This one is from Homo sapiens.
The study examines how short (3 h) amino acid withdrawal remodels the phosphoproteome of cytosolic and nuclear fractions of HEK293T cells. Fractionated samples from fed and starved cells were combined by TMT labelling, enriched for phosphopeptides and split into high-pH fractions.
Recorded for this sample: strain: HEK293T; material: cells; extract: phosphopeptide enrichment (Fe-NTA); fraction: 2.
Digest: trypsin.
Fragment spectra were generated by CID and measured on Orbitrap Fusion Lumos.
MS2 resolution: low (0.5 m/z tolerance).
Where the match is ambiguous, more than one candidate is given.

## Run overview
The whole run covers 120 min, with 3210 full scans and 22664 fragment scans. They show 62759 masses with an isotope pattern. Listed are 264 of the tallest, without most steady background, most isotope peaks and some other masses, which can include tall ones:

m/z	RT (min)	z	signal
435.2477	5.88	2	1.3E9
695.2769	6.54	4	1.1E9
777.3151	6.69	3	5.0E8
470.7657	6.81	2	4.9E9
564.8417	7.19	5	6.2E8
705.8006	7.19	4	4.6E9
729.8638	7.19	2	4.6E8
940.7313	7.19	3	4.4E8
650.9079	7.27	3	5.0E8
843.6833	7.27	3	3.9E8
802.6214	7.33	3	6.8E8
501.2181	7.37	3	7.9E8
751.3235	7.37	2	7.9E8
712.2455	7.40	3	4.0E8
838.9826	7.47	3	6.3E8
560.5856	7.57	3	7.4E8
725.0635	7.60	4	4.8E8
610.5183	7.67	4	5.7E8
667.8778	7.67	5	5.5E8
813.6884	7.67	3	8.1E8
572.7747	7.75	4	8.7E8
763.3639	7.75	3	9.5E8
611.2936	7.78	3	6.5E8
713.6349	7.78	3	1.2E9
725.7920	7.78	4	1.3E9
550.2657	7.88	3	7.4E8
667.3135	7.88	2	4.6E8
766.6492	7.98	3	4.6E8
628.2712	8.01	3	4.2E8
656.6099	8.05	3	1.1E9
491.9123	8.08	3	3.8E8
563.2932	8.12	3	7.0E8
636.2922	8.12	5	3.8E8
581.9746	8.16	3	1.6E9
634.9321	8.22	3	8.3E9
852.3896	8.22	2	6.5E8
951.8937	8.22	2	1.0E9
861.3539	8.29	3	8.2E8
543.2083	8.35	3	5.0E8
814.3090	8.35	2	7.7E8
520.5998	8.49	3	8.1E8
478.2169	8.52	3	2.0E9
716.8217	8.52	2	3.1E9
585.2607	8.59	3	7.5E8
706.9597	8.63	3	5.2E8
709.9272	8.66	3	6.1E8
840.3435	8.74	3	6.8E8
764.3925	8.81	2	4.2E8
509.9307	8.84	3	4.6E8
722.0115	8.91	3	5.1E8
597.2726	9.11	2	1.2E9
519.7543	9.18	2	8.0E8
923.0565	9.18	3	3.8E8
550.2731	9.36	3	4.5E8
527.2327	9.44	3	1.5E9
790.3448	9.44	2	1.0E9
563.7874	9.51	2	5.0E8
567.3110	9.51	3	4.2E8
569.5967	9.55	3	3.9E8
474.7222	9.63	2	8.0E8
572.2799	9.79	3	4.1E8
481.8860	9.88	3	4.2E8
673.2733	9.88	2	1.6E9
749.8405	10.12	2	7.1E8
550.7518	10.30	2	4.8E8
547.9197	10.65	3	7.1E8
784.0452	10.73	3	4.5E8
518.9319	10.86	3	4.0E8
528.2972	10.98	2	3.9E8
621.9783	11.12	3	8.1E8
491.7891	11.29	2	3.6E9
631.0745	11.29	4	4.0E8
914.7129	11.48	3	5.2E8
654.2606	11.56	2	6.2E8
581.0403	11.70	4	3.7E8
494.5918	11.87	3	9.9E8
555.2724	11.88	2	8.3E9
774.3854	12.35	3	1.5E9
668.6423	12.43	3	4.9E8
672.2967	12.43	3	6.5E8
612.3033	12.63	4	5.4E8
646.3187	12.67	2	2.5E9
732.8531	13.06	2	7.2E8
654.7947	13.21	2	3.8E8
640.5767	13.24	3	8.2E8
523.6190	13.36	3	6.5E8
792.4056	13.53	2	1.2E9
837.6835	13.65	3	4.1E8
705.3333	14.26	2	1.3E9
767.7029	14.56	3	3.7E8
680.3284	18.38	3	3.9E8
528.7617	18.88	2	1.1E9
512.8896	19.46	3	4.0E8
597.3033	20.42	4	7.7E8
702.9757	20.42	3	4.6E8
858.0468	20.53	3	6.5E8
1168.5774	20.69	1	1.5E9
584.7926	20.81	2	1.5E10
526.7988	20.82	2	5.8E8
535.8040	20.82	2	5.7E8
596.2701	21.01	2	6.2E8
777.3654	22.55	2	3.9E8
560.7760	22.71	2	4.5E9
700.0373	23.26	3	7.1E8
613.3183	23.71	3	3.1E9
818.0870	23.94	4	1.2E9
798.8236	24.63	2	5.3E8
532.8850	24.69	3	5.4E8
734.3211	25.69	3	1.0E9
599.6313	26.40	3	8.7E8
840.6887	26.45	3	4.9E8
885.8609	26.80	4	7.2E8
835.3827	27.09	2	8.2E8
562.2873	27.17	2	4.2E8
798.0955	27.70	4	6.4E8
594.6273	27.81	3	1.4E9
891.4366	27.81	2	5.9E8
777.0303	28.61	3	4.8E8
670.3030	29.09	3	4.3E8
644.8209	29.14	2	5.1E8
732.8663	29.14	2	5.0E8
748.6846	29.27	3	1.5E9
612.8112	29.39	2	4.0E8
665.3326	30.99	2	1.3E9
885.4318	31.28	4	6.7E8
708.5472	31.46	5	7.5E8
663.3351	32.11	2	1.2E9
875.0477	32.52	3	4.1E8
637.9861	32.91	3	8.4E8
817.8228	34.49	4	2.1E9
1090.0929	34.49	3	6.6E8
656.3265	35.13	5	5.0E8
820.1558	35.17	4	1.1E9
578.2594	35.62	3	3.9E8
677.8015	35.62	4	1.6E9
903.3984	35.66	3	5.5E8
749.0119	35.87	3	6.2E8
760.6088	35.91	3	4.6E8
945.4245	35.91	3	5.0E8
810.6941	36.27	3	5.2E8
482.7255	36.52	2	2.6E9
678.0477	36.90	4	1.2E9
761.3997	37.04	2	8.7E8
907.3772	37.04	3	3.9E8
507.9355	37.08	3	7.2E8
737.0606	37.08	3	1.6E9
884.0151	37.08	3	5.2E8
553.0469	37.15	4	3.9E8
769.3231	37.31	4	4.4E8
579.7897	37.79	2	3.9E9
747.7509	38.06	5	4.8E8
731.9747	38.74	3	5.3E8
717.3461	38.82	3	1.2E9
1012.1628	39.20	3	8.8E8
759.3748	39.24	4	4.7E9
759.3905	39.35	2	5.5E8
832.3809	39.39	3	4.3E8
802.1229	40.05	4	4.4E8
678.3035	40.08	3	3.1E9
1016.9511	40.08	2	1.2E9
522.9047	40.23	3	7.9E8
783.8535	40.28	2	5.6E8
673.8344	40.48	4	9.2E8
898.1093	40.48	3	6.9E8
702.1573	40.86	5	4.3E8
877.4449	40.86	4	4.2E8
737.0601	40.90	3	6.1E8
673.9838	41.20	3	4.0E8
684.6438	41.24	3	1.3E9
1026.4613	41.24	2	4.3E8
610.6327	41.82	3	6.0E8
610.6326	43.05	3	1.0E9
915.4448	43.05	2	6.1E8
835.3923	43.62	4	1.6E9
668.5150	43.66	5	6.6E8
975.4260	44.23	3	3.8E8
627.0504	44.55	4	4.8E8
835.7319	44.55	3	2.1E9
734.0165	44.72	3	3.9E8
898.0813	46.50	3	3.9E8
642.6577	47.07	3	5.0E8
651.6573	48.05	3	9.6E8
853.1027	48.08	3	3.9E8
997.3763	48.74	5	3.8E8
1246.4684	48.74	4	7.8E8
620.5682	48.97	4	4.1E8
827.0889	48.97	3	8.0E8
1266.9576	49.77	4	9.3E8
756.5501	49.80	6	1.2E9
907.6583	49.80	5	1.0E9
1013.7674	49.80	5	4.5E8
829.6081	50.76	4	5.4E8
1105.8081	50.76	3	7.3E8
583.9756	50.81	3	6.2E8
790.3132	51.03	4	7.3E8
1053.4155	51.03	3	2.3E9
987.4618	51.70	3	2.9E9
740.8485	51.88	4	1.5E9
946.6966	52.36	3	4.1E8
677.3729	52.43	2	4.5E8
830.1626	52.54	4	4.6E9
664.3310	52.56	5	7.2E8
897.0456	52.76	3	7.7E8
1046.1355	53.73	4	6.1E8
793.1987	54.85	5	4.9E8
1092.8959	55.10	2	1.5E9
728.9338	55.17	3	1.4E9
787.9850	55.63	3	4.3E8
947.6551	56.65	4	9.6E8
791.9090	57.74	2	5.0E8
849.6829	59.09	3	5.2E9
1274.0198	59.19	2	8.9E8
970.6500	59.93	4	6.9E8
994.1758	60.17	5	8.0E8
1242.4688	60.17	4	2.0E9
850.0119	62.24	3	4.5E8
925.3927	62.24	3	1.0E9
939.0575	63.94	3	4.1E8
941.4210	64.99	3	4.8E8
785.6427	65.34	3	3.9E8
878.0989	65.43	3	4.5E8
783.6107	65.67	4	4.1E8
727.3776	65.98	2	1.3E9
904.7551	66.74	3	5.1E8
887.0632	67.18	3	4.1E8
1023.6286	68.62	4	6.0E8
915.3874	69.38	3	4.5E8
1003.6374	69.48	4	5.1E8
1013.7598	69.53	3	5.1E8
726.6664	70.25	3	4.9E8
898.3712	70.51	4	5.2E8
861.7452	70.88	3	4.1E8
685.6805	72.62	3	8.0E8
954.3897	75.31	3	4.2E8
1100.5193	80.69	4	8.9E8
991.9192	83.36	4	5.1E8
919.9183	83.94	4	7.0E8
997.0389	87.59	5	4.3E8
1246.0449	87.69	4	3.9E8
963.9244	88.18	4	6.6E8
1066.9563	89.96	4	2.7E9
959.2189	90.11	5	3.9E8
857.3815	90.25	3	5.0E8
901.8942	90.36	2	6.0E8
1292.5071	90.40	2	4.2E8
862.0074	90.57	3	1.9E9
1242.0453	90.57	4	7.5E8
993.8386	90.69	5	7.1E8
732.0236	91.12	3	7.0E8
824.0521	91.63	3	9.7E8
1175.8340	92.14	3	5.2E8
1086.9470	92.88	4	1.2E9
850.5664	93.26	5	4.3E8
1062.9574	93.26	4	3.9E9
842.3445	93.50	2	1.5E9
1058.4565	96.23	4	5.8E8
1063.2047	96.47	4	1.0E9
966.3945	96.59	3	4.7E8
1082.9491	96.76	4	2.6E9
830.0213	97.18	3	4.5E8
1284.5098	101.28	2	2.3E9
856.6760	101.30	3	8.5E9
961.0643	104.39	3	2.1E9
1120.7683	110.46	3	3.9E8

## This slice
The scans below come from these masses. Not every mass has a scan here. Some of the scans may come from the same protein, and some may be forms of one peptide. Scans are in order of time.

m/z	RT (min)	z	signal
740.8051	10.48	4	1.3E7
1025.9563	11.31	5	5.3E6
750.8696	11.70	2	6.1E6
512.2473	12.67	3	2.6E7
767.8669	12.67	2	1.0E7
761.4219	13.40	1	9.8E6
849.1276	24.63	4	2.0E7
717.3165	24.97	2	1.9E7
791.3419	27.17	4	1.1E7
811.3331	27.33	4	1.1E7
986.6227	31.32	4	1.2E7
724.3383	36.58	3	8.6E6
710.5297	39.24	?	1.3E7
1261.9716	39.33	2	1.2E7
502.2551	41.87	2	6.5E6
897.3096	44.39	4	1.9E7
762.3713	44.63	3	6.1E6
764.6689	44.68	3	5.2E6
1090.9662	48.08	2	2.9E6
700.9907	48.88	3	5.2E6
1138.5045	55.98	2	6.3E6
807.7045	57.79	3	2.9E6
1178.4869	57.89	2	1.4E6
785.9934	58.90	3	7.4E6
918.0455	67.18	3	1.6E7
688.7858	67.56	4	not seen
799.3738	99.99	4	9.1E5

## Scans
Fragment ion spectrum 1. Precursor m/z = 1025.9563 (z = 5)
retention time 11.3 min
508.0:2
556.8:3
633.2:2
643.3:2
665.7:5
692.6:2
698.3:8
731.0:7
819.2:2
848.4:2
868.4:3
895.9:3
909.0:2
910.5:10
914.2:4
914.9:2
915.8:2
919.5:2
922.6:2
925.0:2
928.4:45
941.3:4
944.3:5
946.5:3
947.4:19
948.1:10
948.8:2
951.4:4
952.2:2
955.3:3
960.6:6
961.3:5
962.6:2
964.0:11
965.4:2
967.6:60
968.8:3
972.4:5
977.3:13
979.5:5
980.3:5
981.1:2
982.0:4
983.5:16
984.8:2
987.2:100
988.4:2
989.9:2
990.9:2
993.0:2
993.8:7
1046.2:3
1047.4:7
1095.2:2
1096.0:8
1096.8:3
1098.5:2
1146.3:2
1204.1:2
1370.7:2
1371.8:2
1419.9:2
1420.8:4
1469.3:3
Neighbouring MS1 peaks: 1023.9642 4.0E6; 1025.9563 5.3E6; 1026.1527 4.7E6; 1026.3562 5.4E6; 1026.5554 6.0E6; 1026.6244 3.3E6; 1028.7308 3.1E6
Assignments: no assignments
Best candidate: unknown

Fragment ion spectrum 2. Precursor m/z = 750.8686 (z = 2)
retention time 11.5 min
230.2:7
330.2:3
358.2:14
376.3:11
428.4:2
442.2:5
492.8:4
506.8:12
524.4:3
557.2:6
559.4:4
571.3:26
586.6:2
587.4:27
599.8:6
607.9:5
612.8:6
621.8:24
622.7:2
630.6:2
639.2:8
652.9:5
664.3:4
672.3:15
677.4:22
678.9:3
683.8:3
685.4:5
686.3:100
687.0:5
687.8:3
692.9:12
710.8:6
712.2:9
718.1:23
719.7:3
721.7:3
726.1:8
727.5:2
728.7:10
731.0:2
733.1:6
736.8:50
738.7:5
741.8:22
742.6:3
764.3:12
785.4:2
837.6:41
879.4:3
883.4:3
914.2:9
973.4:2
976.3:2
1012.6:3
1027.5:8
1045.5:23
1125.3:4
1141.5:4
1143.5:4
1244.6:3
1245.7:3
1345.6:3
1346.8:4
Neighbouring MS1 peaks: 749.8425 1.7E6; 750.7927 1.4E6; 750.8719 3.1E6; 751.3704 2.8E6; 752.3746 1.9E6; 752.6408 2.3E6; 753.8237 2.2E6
Assignments:
| m/z | ion |
|---|---|
| 376.3 | y(1) |
| 677.4 | y(4) |
| 764.3 | y(5) |
| 879.4 | y(6) |
| 1143.5 | y(8) |
| 358.2 | b(1) |
| 1045.5 | y(8)-H3PO4 |
| 524.4 | b(3)-H3PO4 |
| 639.2 | b(4)-H3PO4 |
| 726.1 | b(5)-H3PO4 |
| 1027.5 | b(8)-H3PO4 |
| 741.8 | precursor-H2O^2+ |
Best candidate: (tmt)-QPS(ph)DSSVDK(tmt) - 95%

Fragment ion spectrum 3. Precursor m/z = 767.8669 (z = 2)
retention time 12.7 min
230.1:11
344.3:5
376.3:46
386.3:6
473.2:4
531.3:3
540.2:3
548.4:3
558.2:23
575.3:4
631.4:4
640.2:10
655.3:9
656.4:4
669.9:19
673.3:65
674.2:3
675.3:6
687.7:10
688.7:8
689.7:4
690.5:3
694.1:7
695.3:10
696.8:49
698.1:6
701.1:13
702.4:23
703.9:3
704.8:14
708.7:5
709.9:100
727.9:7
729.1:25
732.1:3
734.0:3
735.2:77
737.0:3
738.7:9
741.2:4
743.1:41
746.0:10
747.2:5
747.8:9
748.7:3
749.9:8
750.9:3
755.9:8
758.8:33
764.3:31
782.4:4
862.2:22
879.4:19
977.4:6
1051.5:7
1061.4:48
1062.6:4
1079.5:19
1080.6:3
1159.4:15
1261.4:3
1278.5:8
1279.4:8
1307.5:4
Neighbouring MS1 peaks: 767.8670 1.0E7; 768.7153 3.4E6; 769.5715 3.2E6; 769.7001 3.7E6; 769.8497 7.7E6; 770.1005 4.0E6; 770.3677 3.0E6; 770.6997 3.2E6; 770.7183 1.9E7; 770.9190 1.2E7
Assignments:
| m/z | ion |
|---|---|
| 376.3 | y(1) |
| 548.4 | y(3) |
| 695.3 | y(4) |
| 862.2 | y(5) |
| 977.4 | y(6) |
| 575.3 | y(8)^2+ |
| 386.3 | b(1) |
| 558.2 | b(3) |
| 673.3 | b(4) |
| 1159.4 | b(8) |
| 473.2 | y(2)-H2O |
| 764.3 | y(5)-H3PO4 |
| 879.4 | y(6)-H3PO4 |
| 1051.5 | y(8)-H3PO4 |
| 540.2 | b(3)-H2O |
| 655.3 | b(4)-H2O |
| 1061.4 | b(8)-H3PO4 |
| 758.8 | precursor-H2O^2+ |
| 656.4 | b(4)-H2O iso1 |
| 674.2 | b(4) iso1 |
| 1062.6 | b(8)-H3PO4 iso1 |
Best candidate: (tmt)-RGDDS(ph)FGDK(tmt) - 99%

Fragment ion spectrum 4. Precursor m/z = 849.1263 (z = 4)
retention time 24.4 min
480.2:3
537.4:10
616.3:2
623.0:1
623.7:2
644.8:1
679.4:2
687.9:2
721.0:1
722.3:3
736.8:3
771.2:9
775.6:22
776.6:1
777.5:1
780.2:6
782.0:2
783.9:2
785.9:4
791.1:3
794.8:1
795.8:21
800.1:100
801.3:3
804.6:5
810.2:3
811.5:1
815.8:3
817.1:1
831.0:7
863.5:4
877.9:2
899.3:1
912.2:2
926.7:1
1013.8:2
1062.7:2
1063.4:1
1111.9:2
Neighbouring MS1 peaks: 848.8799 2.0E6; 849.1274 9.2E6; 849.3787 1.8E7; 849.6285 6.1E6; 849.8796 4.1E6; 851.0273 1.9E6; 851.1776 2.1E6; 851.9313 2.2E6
Assignments:
| m/z | ion |
|---|---|
| 480.2 | y(4)^2+ |
| 537.4 | y(5)^2+ |
| 687.9 | y(8)^2+ |
| 771.2 | y(9)^2+ |
| 785.9 | b(10)^2+ |
| 722.3 | y(9)-H3PO4^2+ |
| 780.2 | y(10)-H3PO4^2+ |
| 863.5 | y(11)-H3PO4^2+ |
| 679.4 | b(9)-H3PO4^2+ |
| 736.8 | b(10)-H3PO4^2+ |
| 877.9 | b(12)-H3PO4^2+ |
| 1111.9 | b(16)-H3PO4^2+ |
Best candidate: (tmt)-ENQSEGK(tmt)GS(ph)DS(ph)DS(ph)EGDNPEK(tmt)K(tmt) - 70% or (tmt)-ENQS(ph)EGK(tmt)GSDS(ph)DS(ph)EGDNPEK(tmt)K(tmt) - 20%
These differ only in where the modification sits.

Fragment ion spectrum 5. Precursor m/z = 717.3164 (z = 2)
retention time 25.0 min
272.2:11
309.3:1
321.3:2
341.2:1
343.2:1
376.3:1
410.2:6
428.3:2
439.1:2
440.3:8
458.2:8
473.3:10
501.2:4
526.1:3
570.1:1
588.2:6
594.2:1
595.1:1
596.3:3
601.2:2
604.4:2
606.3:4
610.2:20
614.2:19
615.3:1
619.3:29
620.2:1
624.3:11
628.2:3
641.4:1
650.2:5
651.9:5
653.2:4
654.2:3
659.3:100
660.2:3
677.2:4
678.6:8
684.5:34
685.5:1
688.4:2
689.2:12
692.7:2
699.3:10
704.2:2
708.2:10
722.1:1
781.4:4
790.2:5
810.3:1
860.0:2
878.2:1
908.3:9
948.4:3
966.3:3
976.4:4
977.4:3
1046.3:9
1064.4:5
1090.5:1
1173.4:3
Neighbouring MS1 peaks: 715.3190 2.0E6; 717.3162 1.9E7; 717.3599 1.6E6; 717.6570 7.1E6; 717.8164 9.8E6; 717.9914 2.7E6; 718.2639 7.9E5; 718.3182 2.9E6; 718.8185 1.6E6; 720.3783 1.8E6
Assignments:
| m/z | ion |
|---|---|
| 272.2 | y(2) |
| 439.1 | y(3) |
| 526.1 | y(4) |
| 976.4 | y(8) |
| 458.2 | b(2) |
| 908.3 | b(6) |
| 341.2 | y(3)-H3PO4 |
| 428.3 | y(4)-H3PO4 |
| 624.3 | y(6)-H3PO4 |
| 440.3 | b(2)-H2O |
| 614.2 | b(4)-H3PO4 |
| 1064.4 | b(8)-H3PO4 |
| 781.4 | a(5) |
| 708.2 | precursor-H2O^2+ |
| 615.3 | b(4)-H3PO4 iso1 |
Best candidate: (tmt)-LDSS(ph)PVSS(ph)PR - 80% or (tmt)-LDS(ph)SPVSS(ph)PR - 15%
These differ only in where the modification sits.

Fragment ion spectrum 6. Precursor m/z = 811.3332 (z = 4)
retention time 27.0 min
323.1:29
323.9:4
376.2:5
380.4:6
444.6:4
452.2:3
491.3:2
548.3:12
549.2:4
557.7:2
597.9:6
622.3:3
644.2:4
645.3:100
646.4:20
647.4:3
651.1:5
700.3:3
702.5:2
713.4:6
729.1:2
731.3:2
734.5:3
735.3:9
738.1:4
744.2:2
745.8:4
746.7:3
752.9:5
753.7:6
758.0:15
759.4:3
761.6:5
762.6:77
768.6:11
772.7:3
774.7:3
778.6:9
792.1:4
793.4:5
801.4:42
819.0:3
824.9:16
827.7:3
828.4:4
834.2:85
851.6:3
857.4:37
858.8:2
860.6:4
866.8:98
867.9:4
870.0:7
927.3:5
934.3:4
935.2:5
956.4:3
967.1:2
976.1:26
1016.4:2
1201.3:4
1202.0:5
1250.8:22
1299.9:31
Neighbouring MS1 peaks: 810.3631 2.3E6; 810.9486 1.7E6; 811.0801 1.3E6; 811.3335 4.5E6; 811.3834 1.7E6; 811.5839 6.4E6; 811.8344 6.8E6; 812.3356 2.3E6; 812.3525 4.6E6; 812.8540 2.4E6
Assignments:
| m/z | ion |
|---|---|
| 376.2 | y(1) |
| 491.3 | y(2) |
| 548.3 | y(3) |
| 645.3 | y(4) |
| 759.4 | b(4) |
| 870.0 | b(12)^2+ |
| 866.8 | b(19)^3+ |
| 976.1 | b(14)-H3PO4^2+ |
| 758.0 | b(17)-H3PO4^3+ |
| 1201.3 | b(18)-H3PO4^2+ |
| 323.1 | y(4)^2+ or b(3)^2+ |
| 735.3 | b(16)^3+ or b(10)-H3PO4^2+ |
| 801.4 | y(12)-H2O^2+ or b(18)-H3PO4^3+ |
| 1250.8 | b(19)-H3PO4^2+ or y(20)-H3PO4^2+ |
| 1299.9 | y(20)^2+ or b(19)^2+ |
| 549.2 | y(3) iso1 |
| 646.4 | y(4) iso1 |
Best candidate: (tmt)-REEDEPEERS(ph)GDET(ph)PGS(ph)EVPGDK(tmt) - 95%

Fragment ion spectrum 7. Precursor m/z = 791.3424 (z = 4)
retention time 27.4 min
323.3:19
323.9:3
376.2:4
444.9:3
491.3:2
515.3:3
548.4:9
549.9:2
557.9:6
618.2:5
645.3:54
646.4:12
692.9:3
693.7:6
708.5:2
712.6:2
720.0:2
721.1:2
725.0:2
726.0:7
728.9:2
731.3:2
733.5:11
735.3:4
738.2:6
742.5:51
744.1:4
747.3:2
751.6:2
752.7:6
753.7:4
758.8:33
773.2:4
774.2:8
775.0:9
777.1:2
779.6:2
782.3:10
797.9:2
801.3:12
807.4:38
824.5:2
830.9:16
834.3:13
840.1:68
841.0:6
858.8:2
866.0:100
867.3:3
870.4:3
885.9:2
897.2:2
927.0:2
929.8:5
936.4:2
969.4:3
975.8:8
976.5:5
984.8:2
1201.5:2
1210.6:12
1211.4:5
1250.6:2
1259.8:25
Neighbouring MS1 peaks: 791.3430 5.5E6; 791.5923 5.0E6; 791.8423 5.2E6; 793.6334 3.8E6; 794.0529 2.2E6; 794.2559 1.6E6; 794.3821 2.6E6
Relative to scan 6, this peptide measures about 79.96 Da lighter. The peaks in common include that scan's y(1), y(2), y(3) and y(4).
Assignments:
| m/z | ion |
|---|---|
| 376.2 | y(1) |
| 491.3 | y(2) |
| 548.4 | y(3) |
| 645.3 | y(4) |
| 752.7 | y(11)^2+ |
| 515.3 | b(2) |
| 444.9 | b(5)^2+ |
| 557.9 | b(7)^2+ |
| 742.5 | b(4)-NH3 |
| 870.4 | b(5)-H2O |
| 807.4 | b(18)^3+ or b(19)-H3PO4^3+ |
| 840.1 | b(19)^3+ or b(20)-H3PO4^3+ |
| 1259.8 | b(19)^2+ or y(20)^2+ |
| 646.4 | y(4) iso1 |
Best candidate: (tmt)-REEDEPEERSGDET(ph)PGS(ph)EVPGDK(tmt) - 75% or (tmt)-REEDEPEERS(ph)GDETPGS(ph)EVPGDK(tmt) - 15% or (tmt)-REEDEPEERS(ph)GDET(ph)PGSEVPGDK(tmt) - 10%
These differ only in where the modification sits.

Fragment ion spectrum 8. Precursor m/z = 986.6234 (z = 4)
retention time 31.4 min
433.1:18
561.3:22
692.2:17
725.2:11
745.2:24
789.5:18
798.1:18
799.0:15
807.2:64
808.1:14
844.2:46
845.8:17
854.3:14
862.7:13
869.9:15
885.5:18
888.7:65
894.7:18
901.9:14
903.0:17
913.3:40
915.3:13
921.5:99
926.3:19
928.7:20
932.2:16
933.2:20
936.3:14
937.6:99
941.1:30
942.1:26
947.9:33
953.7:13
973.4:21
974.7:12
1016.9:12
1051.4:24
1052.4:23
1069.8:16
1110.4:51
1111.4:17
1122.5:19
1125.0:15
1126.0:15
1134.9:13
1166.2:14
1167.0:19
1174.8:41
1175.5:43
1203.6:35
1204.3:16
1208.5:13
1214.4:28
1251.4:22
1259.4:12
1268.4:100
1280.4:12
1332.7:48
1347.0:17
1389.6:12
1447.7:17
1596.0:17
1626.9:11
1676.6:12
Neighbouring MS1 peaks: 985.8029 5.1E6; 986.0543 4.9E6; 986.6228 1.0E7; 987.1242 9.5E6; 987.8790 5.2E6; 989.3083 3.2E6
Assignments:
| m/z | ion |
|---|---|
| 433.1 | y(3) |
| 692.2 | y(5) |
| 807.2 | y(6) |
| 936.3 | y(7) |
| 1051.4 | y(8) |
| 1166.2 | y(9) |
| 1280.4 | y(10) |
| 862.7 | y(14)^2+ |
| 941.1 | y(15)^2+ |
| 1069.8 | y(17)^2+ |
| 1134.9 | y(18)^2+ |
| 1347.0 | y(21)^2+ |
| 745.2 | b(4) |
| 844.2 | b(5) |
| 1122.5 | b(7) |
| 1251.4 | b(8) |
| 1676.6 | b(11) |
| 1110.4 | b(15)^2+ |
| 1174.8 | b(16)^2+ |
| 1203.6 | b(17)^2+ |
| 1268.4 | b(18)^2+ |
| 1332.7 | b(19)^2+ |
| 1389.6 | b(20)^2+ |
| 1626.9 | b(24)^2+ |
| 808.1 | y(6) iso1 |
Best candidate: (tmt)-QEEEVDYES(ph)EEEEEREGEENDDEDMQEER - 98%

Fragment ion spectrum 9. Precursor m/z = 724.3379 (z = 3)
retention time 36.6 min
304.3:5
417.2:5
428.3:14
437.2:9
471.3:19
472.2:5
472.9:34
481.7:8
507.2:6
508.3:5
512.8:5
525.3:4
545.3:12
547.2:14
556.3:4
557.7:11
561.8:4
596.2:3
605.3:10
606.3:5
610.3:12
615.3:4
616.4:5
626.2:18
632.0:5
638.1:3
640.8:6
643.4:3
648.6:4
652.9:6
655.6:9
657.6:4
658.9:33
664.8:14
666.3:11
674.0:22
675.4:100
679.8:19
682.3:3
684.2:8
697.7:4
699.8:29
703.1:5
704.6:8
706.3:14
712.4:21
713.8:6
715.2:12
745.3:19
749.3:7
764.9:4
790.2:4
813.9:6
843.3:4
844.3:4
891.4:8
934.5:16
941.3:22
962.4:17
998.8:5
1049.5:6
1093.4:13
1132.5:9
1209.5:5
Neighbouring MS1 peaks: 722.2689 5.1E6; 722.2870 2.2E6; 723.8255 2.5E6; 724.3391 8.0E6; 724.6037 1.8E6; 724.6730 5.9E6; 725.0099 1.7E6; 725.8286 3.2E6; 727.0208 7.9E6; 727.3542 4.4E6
Assignments:
| m/z | ion |
|---|---|
| 417.2 | y(3) |
| 545.3 | y(4) |
| 745.3 | y(6) |
| 941.3 | y(8) |
| 471.3 | y(8)^2+ |
| 561.8 | y(9)^2+ |
| 1209.5 | y(10) |
| 605.3 | y(10)^2+ |
| 640.8 | y(11)^2+ |
| 616.4 | b(4) |
| 790.2 | b(6) |
| 891.4 | b(7) |
| 962.4 | b(8) |
| 1049.5 | b(9) |
| 525.3 | b(9)^2+ |
| 713.8 | b(12)^2+ |
| 749.3 | b(13)^2+ |
| 813.9 | b(14)^2+ |
| 934.5 | b(16)^2+ |
| 512.8 | y(9)-H3PO4^2+ |
| 556.3 | y(10)-H3PO4^2+ |
| 682.3 | y(12)-H2O^2+ |
| 1132.5 | b(10)-H3PO4 |
| 615.3 | b(11)-H3PO4^2+ |
| 764.9 | b(14)-H3PO4^2+ |
| 675.4 | a(5) |
| 664.8 | b(12)-H3PO4^2+ or b(11)^2+ |
Best candidate: (tmt)-SPSDSSTAST(ph)PVAEQIER - 99%

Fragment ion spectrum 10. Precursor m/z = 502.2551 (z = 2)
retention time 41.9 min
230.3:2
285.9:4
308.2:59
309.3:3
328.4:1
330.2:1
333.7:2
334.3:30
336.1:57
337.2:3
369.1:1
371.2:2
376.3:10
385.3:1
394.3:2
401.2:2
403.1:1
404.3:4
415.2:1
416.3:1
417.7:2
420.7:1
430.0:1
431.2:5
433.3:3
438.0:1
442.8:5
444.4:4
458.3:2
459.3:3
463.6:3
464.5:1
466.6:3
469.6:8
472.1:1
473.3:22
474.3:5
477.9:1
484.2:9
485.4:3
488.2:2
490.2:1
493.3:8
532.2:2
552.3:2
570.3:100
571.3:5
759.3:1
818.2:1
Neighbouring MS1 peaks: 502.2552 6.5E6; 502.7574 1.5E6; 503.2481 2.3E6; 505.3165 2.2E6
Assignments:
| m/z | ion |
|---|---|
| 376.3 | y(1) |
| 473.3 | y(2) |
| 570.3 | y(4)-NH3 |
| 493.3 | precursor-H2O^2+ |
| 571.3 | y(4)-NH3 iso1 |
Best candidate: (ac)-MADGGGPK(tmt) - 25%

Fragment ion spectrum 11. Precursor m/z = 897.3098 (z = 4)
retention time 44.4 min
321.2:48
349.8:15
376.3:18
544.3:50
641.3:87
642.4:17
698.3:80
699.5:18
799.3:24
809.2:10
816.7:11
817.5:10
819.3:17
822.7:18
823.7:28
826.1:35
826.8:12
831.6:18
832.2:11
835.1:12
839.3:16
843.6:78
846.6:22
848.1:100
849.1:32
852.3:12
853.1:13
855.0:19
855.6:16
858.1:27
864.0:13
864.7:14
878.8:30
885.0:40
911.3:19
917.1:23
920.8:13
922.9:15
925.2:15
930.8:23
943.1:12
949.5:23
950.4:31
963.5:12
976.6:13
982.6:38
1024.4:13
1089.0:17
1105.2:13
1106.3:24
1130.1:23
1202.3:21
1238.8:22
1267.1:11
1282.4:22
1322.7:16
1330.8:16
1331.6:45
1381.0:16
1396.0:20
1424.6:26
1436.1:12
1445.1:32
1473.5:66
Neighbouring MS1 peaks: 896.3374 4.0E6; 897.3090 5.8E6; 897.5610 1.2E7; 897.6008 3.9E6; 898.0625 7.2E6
Assignments: no assignments
Best candidate: unassigned

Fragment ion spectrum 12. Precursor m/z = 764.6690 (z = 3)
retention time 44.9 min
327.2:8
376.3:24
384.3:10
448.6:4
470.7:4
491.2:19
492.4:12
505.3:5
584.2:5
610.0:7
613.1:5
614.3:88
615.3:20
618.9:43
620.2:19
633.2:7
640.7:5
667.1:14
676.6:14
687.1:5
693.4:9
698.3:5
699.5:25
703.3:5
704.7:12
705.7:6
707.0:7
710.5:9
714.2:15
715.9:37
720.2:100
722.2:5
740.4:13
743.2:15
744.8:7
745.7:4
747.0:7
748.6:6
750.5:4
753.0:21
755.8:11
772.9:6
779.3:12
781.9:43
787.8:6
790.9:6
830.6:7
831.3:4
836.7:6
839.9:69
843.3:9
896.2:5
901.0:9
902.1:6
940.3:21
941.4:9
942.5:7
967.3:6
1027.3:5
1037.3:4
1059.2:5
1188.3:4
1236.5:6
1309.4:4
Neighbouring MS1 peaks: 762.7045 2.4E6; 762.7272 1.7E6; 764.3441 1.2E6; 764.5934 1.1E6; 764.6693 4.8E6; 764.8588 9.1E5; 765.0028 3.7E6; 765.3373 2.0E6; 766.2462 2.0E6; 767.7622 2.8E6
Assignments:
| m/z | ion |
|---|---|
| 376.3 | y(1) |
| 491.2 | y(2) |
| 620.2 | y(3) |
| 384.3 | y(4)^2+ |
| 448.6 | y(5)^2+ |
| 633.2 | y(8)^2+ |
| 676.6 | y(9)^2+ |
| 839.9 | y(12)^2+ |
| 614.3 | b(4) |
| 940.3 | b(7) |
| 1027.3 | b(8) |
| 836.7 | b(13)^2+ |
| 584.2 | y(8)-H3PO4^2+ |
| 790.9 | y(12)-H3PO4^2+ |
| 693.4 | b(5)-H2O |
| 505.3 | b(8)-H2O^2+ |
| 714.2 | b(12)-H3PO4^2+ |
| 787.8 | b(13)-H3PO4^2+ |
| 941.4 | b(7) iso1 |
Best candidate: (tmt)-VDGIPNDSSDS(ph)EM(ox)EDK(tmt) - 65% or (tmt)-VDGIPNDSS(ph)DSEM(ox)EDK(tmt) - 25%
These differ only in where the modification sits.

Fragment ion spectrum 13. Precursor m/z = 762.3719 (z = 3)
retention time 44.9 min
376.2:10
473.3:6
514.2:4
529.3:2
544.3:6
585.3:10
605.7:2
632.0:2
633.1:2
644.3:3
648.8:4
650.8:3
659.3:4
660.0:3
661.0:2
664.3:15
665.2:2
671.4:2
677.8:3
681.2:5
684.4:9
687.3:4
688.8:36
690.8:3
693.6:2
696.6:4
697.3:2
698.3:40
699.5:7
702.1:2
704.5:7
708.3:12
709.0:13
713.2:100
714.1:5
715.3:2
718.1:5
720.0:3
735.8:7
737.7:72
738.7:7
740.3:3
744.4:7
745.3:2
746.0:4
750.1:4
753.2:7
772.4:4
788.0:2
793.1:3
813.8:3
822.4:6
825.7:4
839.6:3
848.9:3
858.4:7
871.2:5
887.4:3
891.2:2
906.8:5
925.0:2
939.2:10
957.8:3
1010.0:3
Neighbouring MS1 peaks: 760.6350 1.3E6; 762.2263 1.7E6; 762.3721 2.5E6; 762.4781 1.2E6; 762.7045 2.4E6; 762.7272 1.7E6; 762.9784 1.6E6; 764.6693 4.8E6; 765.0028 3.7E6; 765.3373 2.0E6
Assignments:
| m/z | ion |
|---|---|
| 376.2 | y(1) |
| 473.3 | y(2) |
| 544.3 | y(3) |
| 659.3 | y(4) |
| 772.4 | y(5) |
| 887.4 | y(6) |
| 650.8 | b(10)-H3PO4^2+ |
| 708.3 | b(11)-H3PO4^2+ |
| 822.4 | b(13)-H3PO4^2+ |
Best candidate: (tmt)-SETRENGVT(ph)DDLDAPK(tmt) - 35% or (tmt)-SET(ph)RENGVTDDLDAPK(tmt) - 30% or (tmt)-S(ph)ETRENGVTDDLDAPK(tmt) - 20%
These differ only in where the modification sits.

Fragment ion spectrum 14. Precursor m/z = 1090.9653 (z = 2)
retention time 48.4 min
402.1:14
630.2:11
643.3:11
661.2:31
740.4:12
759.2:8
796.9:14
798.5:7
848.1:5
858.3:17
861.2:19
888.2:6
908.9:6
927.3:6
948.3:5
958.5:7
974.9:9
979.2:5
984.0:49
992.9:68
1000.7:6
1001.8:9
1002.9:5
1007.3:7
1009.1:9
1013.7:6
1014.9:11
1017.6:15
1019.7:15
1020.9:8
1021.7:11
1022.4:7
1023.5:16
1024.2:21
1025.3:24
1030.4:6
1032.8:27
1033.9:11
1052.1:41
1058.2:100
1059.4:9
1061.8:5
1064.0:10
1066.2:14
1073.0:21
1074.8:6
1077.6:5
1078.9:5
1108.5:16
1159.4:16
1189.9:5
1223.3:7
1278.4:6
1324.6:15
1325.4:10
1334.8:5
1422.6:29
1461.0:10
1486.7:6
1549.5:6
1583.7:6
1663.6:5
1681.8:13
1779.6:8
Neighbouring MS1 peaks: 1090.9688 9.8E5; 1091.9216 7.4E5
Assignments:
| m/z | ion |
|---|---|
| 402.1 | y(4) |
| 630.2 | y(6) |
| 858.3 | y(8) |
| 927.3 | b(7) |
| 1779.6 | b(14) |
| 661.2 | b(5)-H3PO4 |
| 1023.5 | b(8)-H2O |
| 1024.2 | b(8)-NH3 |
| 1681.8 | b(14)-H3PO4 |
| 1324.6 | b(11)-H3PO4 or y(13)-H3PO4 |
| 1422.6 | y(13) or b(11) |
Best candidate: (tmt)-TSSSS(ph)PANS(ph)DVEIDGIGR - 40% or (tmt)-TS(ph)SSSPANS(ph)DVEIDGIGR - 10% or (tmt)-TSS(ph)SSPANS(ph)DVEIDGIGR - 10% or (tmt)-TSSS(ph)SPANS(ph)DVEIDGIGR - 5%
These differ only in where the modification sits.

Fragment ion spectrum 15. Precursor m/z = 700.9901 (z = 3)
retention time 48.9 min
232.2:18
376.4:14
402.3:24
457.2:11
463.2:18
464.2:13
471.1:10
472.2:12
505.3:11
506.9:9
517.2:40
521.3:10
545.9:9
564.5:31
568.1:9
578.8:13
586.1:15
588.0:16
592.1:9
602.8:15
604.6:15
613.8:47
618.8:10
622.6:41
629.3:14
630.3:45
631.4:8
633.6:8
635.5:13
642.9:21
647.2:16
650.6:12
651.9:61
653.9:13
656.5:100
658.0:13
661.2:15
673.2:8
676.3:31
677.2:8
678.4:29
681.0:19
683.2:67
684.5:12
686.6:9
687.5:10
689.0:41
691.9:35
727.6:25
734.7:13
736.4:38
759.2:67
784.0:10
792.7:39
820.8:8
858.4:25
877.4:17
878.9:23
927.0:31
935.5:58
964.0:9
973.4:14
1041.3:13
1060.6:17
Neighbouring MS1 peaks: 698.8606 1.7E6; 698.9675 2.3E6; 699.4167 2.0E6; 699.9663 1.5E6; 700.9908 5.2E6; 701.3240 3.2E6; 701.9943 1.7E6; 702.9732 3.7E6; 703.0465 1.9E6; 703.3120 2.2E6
Assignments:
| m/z | ion |
|---|---|
| 232.2 | y(2) |
| 402.3 | y(4) |
| 517.2 | y(5) |
| 630.3 | y(6) |
| 858.4 | y(8) |
| 973.4 | y(9) |
| 1060.6 | y(10) |
| 588.0 | y(11)^2+ |
| 505.3 | b(3) |
| 592.1 | b(4) |
| 1041.3 | b(8) |
| 564.5 | b(9)^2+ |
| 736.4 | b(12)^2+ |
| 792.7 | b(13)^2+ |
| 878.9 | b(15)^2+ |
| 935.5 | b(16)^2+ |
| 964.0 | b(17)^2+ |
| 661.2 | b(5)-H3PO4 |
| 687.5 | b(12)-H3PO4^2+ |
| 784.0 | b(13)-H2O^2+ |
| 759.2 | y(7) or b(5) |
| 631.4 | y(6) iso1 |
Best candidate: (tmt)-TSSSS(ph)PANSDVEIDGIGR - 85% or (tmt)-TSSS(ph)SPANSDVEIDGIGR - 10%
These differ only in where the modification sits.

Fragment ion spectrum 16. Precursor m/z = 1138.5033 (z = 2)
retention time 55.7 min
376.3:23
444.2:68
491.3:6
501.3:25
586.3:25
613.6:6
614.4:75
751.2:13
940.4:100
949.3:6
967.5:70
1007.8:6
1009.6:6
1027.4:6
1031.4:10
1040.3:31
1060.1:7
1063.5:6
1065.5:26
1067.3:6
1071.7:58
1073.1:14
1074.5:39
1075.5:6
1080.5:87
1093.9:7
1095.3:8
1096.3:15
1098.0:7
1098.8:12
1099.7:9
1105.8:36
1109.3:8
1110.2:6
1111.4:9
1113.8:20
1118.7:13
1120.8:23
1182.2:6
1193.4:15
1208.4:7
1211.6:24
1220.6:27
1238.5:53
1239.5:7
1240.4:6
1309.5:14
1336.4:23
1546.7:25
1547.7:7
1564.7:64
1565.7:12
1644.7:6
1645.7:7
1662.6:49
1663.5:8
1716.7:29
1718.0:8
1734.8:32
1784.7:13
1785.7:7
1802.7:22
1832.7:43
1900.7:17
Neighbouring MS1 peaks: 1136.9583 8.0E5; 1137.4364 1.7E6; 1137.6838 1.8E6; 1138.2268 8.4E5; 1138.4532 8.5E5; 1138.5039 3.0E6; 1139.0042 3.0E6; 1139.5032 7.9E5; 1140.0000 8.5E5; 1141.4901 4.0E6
Assignments:
| m/z | ion |
|---|---|
| 376.3 | y(1) |
| 491.3 | y(2) |
| 751.2 | y(4) |
| 967.5 | y(6) |
| 1336.4 | y(9) |
| 1662.6 | y(12) |
| 1832.7 | y(14) |
| 444.2 | b(2) |
| 501.3 | b(3) |
| 614.4 | b(4) |
| 940.4 | b(7) |
| 1027.4 | b(8) |
| 1309.5 | b(10) |
| 1785.7 | b(14) |
| 1900.7 | b(15) |
| 949.3 | y(6)-H2O |
| 1065.5 | y(7)-NH3 |
| 1238.5 | y(9)-H3PO4 |
| 1564.7 | y(12)-H3PO4 |
| 1644.7 | y(12)-H2O |
| 1734.8 | y(14)-H3PO4 |
| 1009.6 | b(8)-H2O |
| 1211.6 | b(10)-H3PO4 |
| 1802.7 | b(15)-H3PO4 |
| 586.3 | a(4) |
| 1239.5 | y(9)-H3PO4 iso1 |
| 1645.7 | y(12)-H2O iso1 |
| 1663.5 | y(12) iso1 |
Best candidate: (tmt)-VDGIPNDSS(ph)DSEMEDK(tmt) - 85% or (tmt)-VDGIPNDS(ph)SDSEMEDK(tmt) - 15%
These differ only in where the modification sits.

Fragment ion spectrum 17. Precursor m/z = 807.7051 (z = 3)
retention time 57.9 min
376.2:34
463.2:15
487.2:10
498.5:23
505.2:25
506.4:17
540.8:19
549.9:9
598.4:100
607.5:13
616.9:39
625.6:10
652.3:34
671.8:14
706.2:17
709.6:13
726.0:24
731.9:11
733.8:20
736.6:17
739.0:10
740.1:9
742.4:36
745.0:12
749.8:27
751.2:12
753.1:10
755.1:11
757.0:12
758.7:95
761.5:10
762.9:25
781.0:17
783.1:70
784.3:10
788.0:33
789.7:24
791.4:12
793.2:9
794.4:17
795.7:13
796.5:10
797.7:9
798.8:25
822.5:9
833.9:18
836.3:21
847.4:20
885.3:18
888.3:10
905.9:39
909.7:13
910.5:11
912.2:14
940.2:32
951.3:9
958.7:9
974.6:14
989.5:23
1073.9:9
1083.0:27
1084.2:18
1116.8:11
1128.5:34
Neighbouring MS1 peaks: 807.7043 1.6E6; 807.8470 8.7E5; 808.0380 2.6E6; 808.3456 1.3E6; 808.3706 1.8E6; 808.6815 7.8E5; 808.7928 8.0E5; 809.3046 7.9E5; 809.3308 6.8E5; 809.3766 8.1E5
Assignments:
| m/z | ion |
|---|---|
| 376.2 | y(1) |
| 505.2 | y(2) |
| 652.3 | y(3) |
| 912.2 | y(5) |
| 1128.5 | y(7) |
| 798.8 | y(11)^2+ |
| 755.1 | b(12)^2+ |
| 885.3 | b(14)^2+ |
| 540.8 | b(9)-H3PO4^2+ |
| 598.4 | b(10)-H3PO4^2+ |
| 836.3 | b(14)-H3PO4^2+ |
| 974.6 | b(16)-H3PO4^2+ |
| 487.2 | a(2) or y(2)-H2O |
| 706.2 | y(9)^2+ or b(12)-H3PO4^2+ |
Best candidate: (tmt)-REGPVGGES(ph)DSEEMFEK(tmt) - 95% or (tmt)-REGPVGGESDS(ph)EEMFEK(tmt) - 5%
These differ only in where the modification sits.

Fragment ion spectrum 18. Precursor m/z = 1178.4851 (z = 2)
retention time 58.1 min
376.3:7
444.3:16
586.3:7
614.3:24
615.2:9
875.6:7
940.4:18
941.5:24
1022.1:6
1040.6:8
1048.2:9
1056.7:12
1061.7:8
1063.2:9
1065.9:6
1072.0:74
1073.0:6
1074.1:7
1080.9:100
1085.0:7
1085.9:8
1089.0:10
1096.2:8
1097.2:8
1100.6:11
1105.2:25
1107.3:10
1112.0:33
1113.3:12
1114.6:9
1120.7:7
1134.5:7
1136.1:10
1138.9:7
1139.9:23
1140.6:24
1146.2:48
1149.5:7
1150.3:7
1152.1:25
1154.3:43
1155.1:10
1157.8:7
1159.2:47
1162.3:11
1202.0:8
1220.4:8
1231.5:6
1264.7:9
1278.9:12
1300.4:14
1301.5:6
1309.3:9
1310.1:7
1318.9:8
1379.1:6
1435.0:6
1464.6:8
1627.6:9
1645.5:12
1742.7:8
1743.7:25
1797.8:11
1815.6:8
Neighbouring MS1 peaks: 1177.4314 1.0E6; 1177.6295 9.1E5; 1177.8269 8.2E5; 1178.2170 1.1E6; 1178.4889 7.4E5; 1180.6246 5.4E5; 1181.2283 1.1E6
Assignments:
| m/z | ion |
|---|---|
| 376.3 | y(1) |
| 1162.3 | y(7) |
| 1645.5 | y(11) |
| 1742.7 | y(12) |
| 444.3 | b(2) |
| 614.3 | b(4) |
| 940.4 | b(7) |
| 1309.3 | b(10) |
| 1231.5 | y(8)-H3PO4 |
| 586.3 | a(4) |
| 615.2 | b(4) iso1 |
Best candidate: (tmt)-VDGIPNDSS(ph)DS(ph)EMEDK(tmt) - 45% or (tmt)-VDGIPNDS(ph)SDS(ph)EMEDK(tmt) - 40%
These differ only in where the modification sits.

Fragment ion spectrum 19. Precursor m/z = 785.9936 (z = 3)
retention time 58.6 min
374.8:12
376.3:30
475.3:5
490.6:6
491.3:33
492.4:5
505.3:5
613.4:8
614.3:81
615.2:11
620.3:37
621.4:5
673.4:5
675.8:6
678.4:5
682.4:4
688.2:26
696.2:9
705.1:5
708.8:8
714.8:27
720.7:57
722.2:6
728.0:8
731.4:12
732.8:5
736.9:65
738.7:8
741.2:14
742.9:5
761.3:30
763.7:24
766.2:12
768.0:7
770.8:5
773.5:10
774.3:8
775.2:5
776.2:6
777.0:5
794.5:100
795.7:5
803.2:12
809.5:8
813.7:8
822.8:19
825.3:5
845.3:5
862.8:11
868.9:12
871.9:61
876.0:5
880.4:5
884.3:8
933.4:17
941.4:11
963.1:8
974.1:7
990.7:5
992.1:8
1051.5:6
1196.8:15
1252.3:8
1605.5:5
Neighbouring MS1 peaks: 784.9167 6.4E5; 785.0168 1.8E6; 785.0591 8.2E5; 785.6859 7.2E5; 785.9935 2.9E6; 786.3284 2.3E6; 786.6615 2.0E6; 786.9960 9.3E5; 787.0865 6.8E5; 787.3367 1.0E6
Compared with scan 16, the neutral mass is about 79.97 Da heavier. The peaks in common include that scan's b(4), y(1) and y(2).
Assignments:
| m/z | ion |
|---|---|
| 376.3 | y(1) |
| 491.3 | y(2) |
| 620.3 | y(3) |
| 880.4 | y(5) |
| 708.8 | y(9)^2+ |
| 766.2 | y(10)^2+ |
| 871.9 | y(12)^2+ |
| 614.3 | b(4) |
| 825.3 | b(6) |
| 738.7 | b(11)^2+ |
| 1605.5 | b(12) |
| 803.2 | b(12)^2+ |
| 868.9 | b(13)^2+ |
| 933.4 | b(14)^2+ |
| 475.3 | y(6)-H3PO4^2+ |
| 822.8 | y(12)-H3PO4^2+ |
| 862.8 | y(12)-H2O^2+ |
| 505.3 | b(8)-H3PO4^2+ |
| 794.5 | b(12)-H2O^2+ |
| 884.3 | b(14)-H3PO4^2+ |
| 492.4 | y(2) iso1 |
| 615.2 | b(4) iso1 |
| 621.4 | y(3) iso1 |
Best candidate: (tmt)-VDGIPNDS(ph)SDS(ph)EMEDK(tmt) - 55% or (tmt)-VDGIPNDS(ph)S(ph)DSEMEDK(tmt) - 30% or (tmt)-VDGIPNDSS(ph)DS(ph)EMEDK(tmt) - 15%
These differ only in where the modification sits.

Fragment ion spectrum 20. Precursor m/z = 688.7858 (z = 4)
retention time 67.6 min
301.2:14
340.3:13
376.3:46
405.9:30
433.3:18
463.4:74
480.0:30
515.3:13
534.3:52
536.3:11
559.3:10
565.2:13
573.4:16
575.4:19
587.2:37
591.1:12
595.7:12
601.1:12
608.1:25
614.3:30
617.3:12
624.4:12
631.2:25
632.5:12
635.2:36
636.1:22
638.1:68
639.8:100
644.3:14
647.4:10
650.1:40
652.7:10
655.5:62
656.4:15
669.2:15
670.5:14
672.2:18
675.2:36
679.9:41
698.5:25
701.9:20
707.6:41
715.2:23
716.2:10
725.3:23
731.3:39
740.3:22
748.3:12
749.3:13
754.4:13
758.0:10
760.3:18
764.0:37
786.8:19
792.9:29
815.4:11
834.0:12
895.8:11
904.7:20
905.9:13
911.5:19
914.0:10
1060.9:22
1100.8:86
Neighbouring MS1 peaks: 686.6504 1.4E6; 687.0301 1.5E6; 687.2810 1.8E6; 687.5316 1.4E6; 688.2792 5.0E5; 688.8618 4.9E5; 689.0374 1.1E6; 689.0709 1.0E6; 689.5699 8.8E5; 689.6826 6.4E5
Assignments:
| m/z | ion |
|---|---|
| 376.3 | y(1) |
| 463.4 | y(2) |
| 534.3 | y(3) |
| 707.6 | y(10)^2+ |
| 515.3 | b(3) |
| 614.3 | b(4) |
| 670.5 | b(10)^2+ |
| 914.0 | y(14)-H3PO4^2+ |
| 1100.8 | b(17)-H2O^2+ |
| 1060.9 | b(17)-H3PO4^2+ or y(16)-H2O^2+ |
Best candidate: (tmt)-SVVVTLNDS(ph)DDS(ph)ES(ph)DGEASK(tmt) - 60% or (tmt)-SVVVT(ph)LNDSDDS(ph)ES(ph)DGEASK(tmt) - 10% or (tmt)-SVVVT(ph)LNDS(ph)DDS(ph)ESDGEASK(tmt) - 10% or (tmt)-SVVVT(ph)LNDS(ph)DDSES(ph)DGEASK(tmt) - 5%
These differ only in where the modification sits.

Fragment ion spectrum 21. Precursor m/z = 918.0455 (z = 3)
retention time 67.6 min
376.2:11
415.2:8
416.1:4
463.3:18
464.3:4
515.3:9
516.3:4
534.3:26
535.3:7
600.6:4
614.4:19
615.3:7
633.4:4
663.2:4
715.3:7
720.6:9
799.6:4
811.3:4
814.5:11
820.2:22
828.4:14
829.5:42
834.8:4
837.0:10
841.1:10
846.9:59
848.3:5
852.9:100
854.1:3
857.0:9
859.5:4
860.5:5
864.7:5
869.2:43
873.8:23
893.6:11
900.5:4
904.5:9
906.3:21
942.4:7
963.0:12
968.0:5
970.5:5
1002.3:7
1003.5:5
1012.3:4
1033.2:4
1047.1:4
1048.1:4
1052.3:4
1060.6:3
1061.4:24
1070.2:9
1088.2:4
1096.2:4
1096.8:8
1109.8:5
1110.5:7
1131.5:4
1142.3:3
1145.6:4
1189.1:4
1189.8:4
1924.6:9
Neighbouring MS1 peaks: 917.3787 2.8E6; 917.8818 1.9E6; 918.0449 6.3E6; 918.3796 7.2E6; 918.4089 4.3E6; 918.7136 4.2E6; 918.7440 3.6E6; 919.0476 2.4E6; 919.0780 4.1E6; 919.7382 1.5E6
Assignments:
| m/z | ion |
|---|---|
| 376.2 | y(1) |
| 463.3 | y(2) |
| 534.3 | y(3) |
| 1002.3 | y(7) |
| 1131.5 | y(8) |
| 848.3 | y(12)^2+ |
| 906.3 | y(13)^2+ |
| 1924.6 | y(14) |
| 963.0 | y(14)^2+ |
| 515.3 | b(3) |
| 614.4 | b(4) |
| 715.3 | b(5) |
| 828.4 | b(6) |
| 942.4 | b(7) |
| 811.3 | b(12)^2+ |
| 1109.8 | b(17)^2+ |
| 1189.1 | b(19)^2+ |
| 904.5 | y(7)-H3PO4 |
| 857.0 | y(13)-H3PO4^2+ |
| 970.5 | y(15)-H3PO4^2+ |
| 968.0 | b(15)-H3PO4^2+ |
| 1070.2 | y(16)^2+ or y(17)-H3PO4^2+ |
| 464.3 | y(2) iso1 |
| 535.3 | y(3) iso1 |
| 615.3 | b(4) iso1 |
| 1003.5 | y(7) iso1 |
Best candidate: (tmt)-SVVVTLNDS(ph)DDS(ph)ES(ph)DGEASK(tmt) - 95%

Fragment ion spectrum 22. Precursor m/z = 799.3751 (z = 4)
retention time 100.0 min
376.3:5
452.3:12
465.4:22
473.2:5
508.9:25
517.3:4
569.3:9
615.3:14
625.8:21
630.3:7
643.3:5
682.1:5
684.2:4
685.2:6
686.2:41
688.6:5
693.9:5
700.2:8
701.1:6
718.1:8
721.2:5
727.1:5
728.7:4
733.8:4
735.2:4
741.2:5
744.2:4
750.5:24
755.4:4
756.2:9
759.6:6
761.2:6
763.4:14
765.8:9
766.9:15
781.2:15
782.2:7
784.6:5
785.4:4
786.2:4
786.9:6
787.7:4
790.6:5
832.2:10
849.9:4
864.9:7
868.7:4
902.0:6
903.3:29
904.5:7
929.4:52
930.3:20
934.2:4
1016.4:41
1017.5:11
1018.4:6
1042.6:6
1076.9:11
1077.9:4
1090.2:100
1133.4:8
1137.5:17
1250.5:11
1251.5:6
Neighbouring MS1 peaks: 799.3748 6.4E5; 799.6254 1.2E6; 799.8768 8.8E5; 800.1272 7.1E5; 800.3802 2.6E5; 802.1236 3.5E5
Assignments:
| m/z | ion |
|---|---|
| 517.3 | y(5) |
| 929.4 | y(9) |
| 465.4 | y(9)^2+ |
| 1042.6 | y(10) |
| 1090.2 | y(20)^2+ |
| 903.3 | b(7) |
| 452.3 | b(7)^2+ |
| 1016.4 | b(8) |
| 508.9 | b(8)^2+ |
| 1076.9 | b(18)^2+ |
| 1137.5 | y(21)-H2O^2+ |
| 763.4 | b(13)-H3PO4^2+ |
| 473.2 | a(3) |
| 832.2 | y(8) or b(6) |
| 930.3 | y(9) iso1 |
| 1017.5 | b(8) iso1 |
Best candidate: (tmt)-AEAESDALPDDT(ph)VIESEALPSDIAAEAR - 75% or (tmt)-AEAESDALPDDTVIES(ph)EALPSDIAAEAR - 15%
These differ only in where the modification sits.

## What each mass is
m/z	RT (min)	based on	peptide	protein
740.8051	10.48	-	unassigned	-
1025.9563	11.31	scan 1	unassigned	-
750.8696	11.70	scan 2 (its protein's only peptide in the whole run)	(tmt)-QPS(ph)DSSVDK(tmt)	HTT (rests on one peptide)
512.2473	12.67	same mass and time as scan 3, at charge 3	(tmt)-RGDDS(ph)FGDK(tmt)	EIF4B
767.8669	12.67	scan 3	(tmt)-RGDDS(ph)FGDK(tmt)	EIF4B
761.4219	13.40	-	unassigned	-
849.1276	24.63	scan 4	(tmt)-ENQSEGK(tmt)GS(ph)DS(ph)DS(ph)EGDNPEK(tmt)K(tmt) (site uncertain)	VPS4A
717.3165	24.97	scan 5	(tmt)-LDSS(ph)PVSS(ph)PR (site uncertain)	ZFC3H1
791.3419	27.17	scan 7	(tmt)-REEDEPEERSGDET(ph)PGS(ph)EVPGDK(tmt) (site uncertain)	HNRNPUL2
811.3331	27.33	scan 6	(tmt)-REEDEPEERS(ph)GDET(ph)PGS(ph)EVPGDK(tmt)	HNRNPUL2
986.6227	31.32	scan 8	(tmt)-QEEEVDYES(ph)EEEEEREGEENDDEDMQEER	POLR1A
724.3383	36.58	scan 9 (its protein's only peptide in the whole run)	(tmt)-SPSDSSTAST(ph)PVAEQIER	DBN1 (rests on one peptide)
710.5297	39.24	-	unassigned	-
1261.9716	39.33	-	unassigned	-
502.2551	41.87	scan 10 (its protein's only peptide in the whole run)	(ac)-MADGGGPK(tmt) (only a guess)	TMEM245, if the peptide is right (rests on one peptide)
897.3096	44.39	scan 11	unassigned	-
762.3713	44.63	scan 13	(tmt)-SETRENGVT(ph)DDLDAPK(tmt) (site uncertain)	DDX50
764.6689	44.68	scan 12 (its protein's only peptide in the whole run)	(tmt)-VDGIPNDSSDS(ph)EM(ox)EDK(tmt) (site uncertain)	YTHDC2 (rests on one peptide)
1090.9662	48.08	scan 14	(tmt)-TSSSS(ph)PANS(ph)DVEIDGIGR (only a guess)	ZFC3H1, if the peptide is right
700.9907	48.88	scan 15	(tmt)-TSSSS(ph)PANSDVEIDGIGR (site uncertain)	ZFC3H1
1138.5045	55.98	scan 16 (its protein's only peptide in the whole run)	(tmt)-VDGIPNDSS(ph)DSEMEDK(tmt) (site uncertain)	YTHDC2 (rests on one peptide)
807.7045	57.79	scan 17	(tmt)-REGPVGGES(ph)DSEEMFEK(tmt) (site uncertain)	MTCL1
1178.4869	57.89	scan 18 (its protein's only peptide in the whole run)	(tmt)-VDGIPNDSS(ph)DS(ph)EMEDK(tmt) (site uncertain)	YTHDC2 (rests on one peptide)
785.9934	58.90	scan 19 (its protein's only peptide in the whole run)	(tmt)-VDGIPNDS(ph)SDS(ph)EMEDK(tmt) (site uncertain)	YTHDC2 (rests on one peptide)
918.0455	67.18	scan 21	(tmt)-SVVVTLNDS(ph)DDS(ph)ES(ph)DGEASK(tmt)	ZFC3H1
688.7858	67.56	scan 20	(tmt)-SVVVTLNDS(ph)DDS(ph)ES(ph)DGEASK(tmt) (site uncertain)	ZFC3H1
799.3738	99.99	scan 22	(tmt)-AEAESDALPDDT(ph)VIESEALPSDIAAEAR (site uncertain)	DDX24

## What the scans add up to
- Scans 5, 15, 20 and 21: 3 peptides of Zinc finger C3H1 domain-containing protein (ZFC3H1, O60293). These scans cover residues 706-725, 801-818 and 946-955 of its 1989 residues. Scan 14 may belong here too.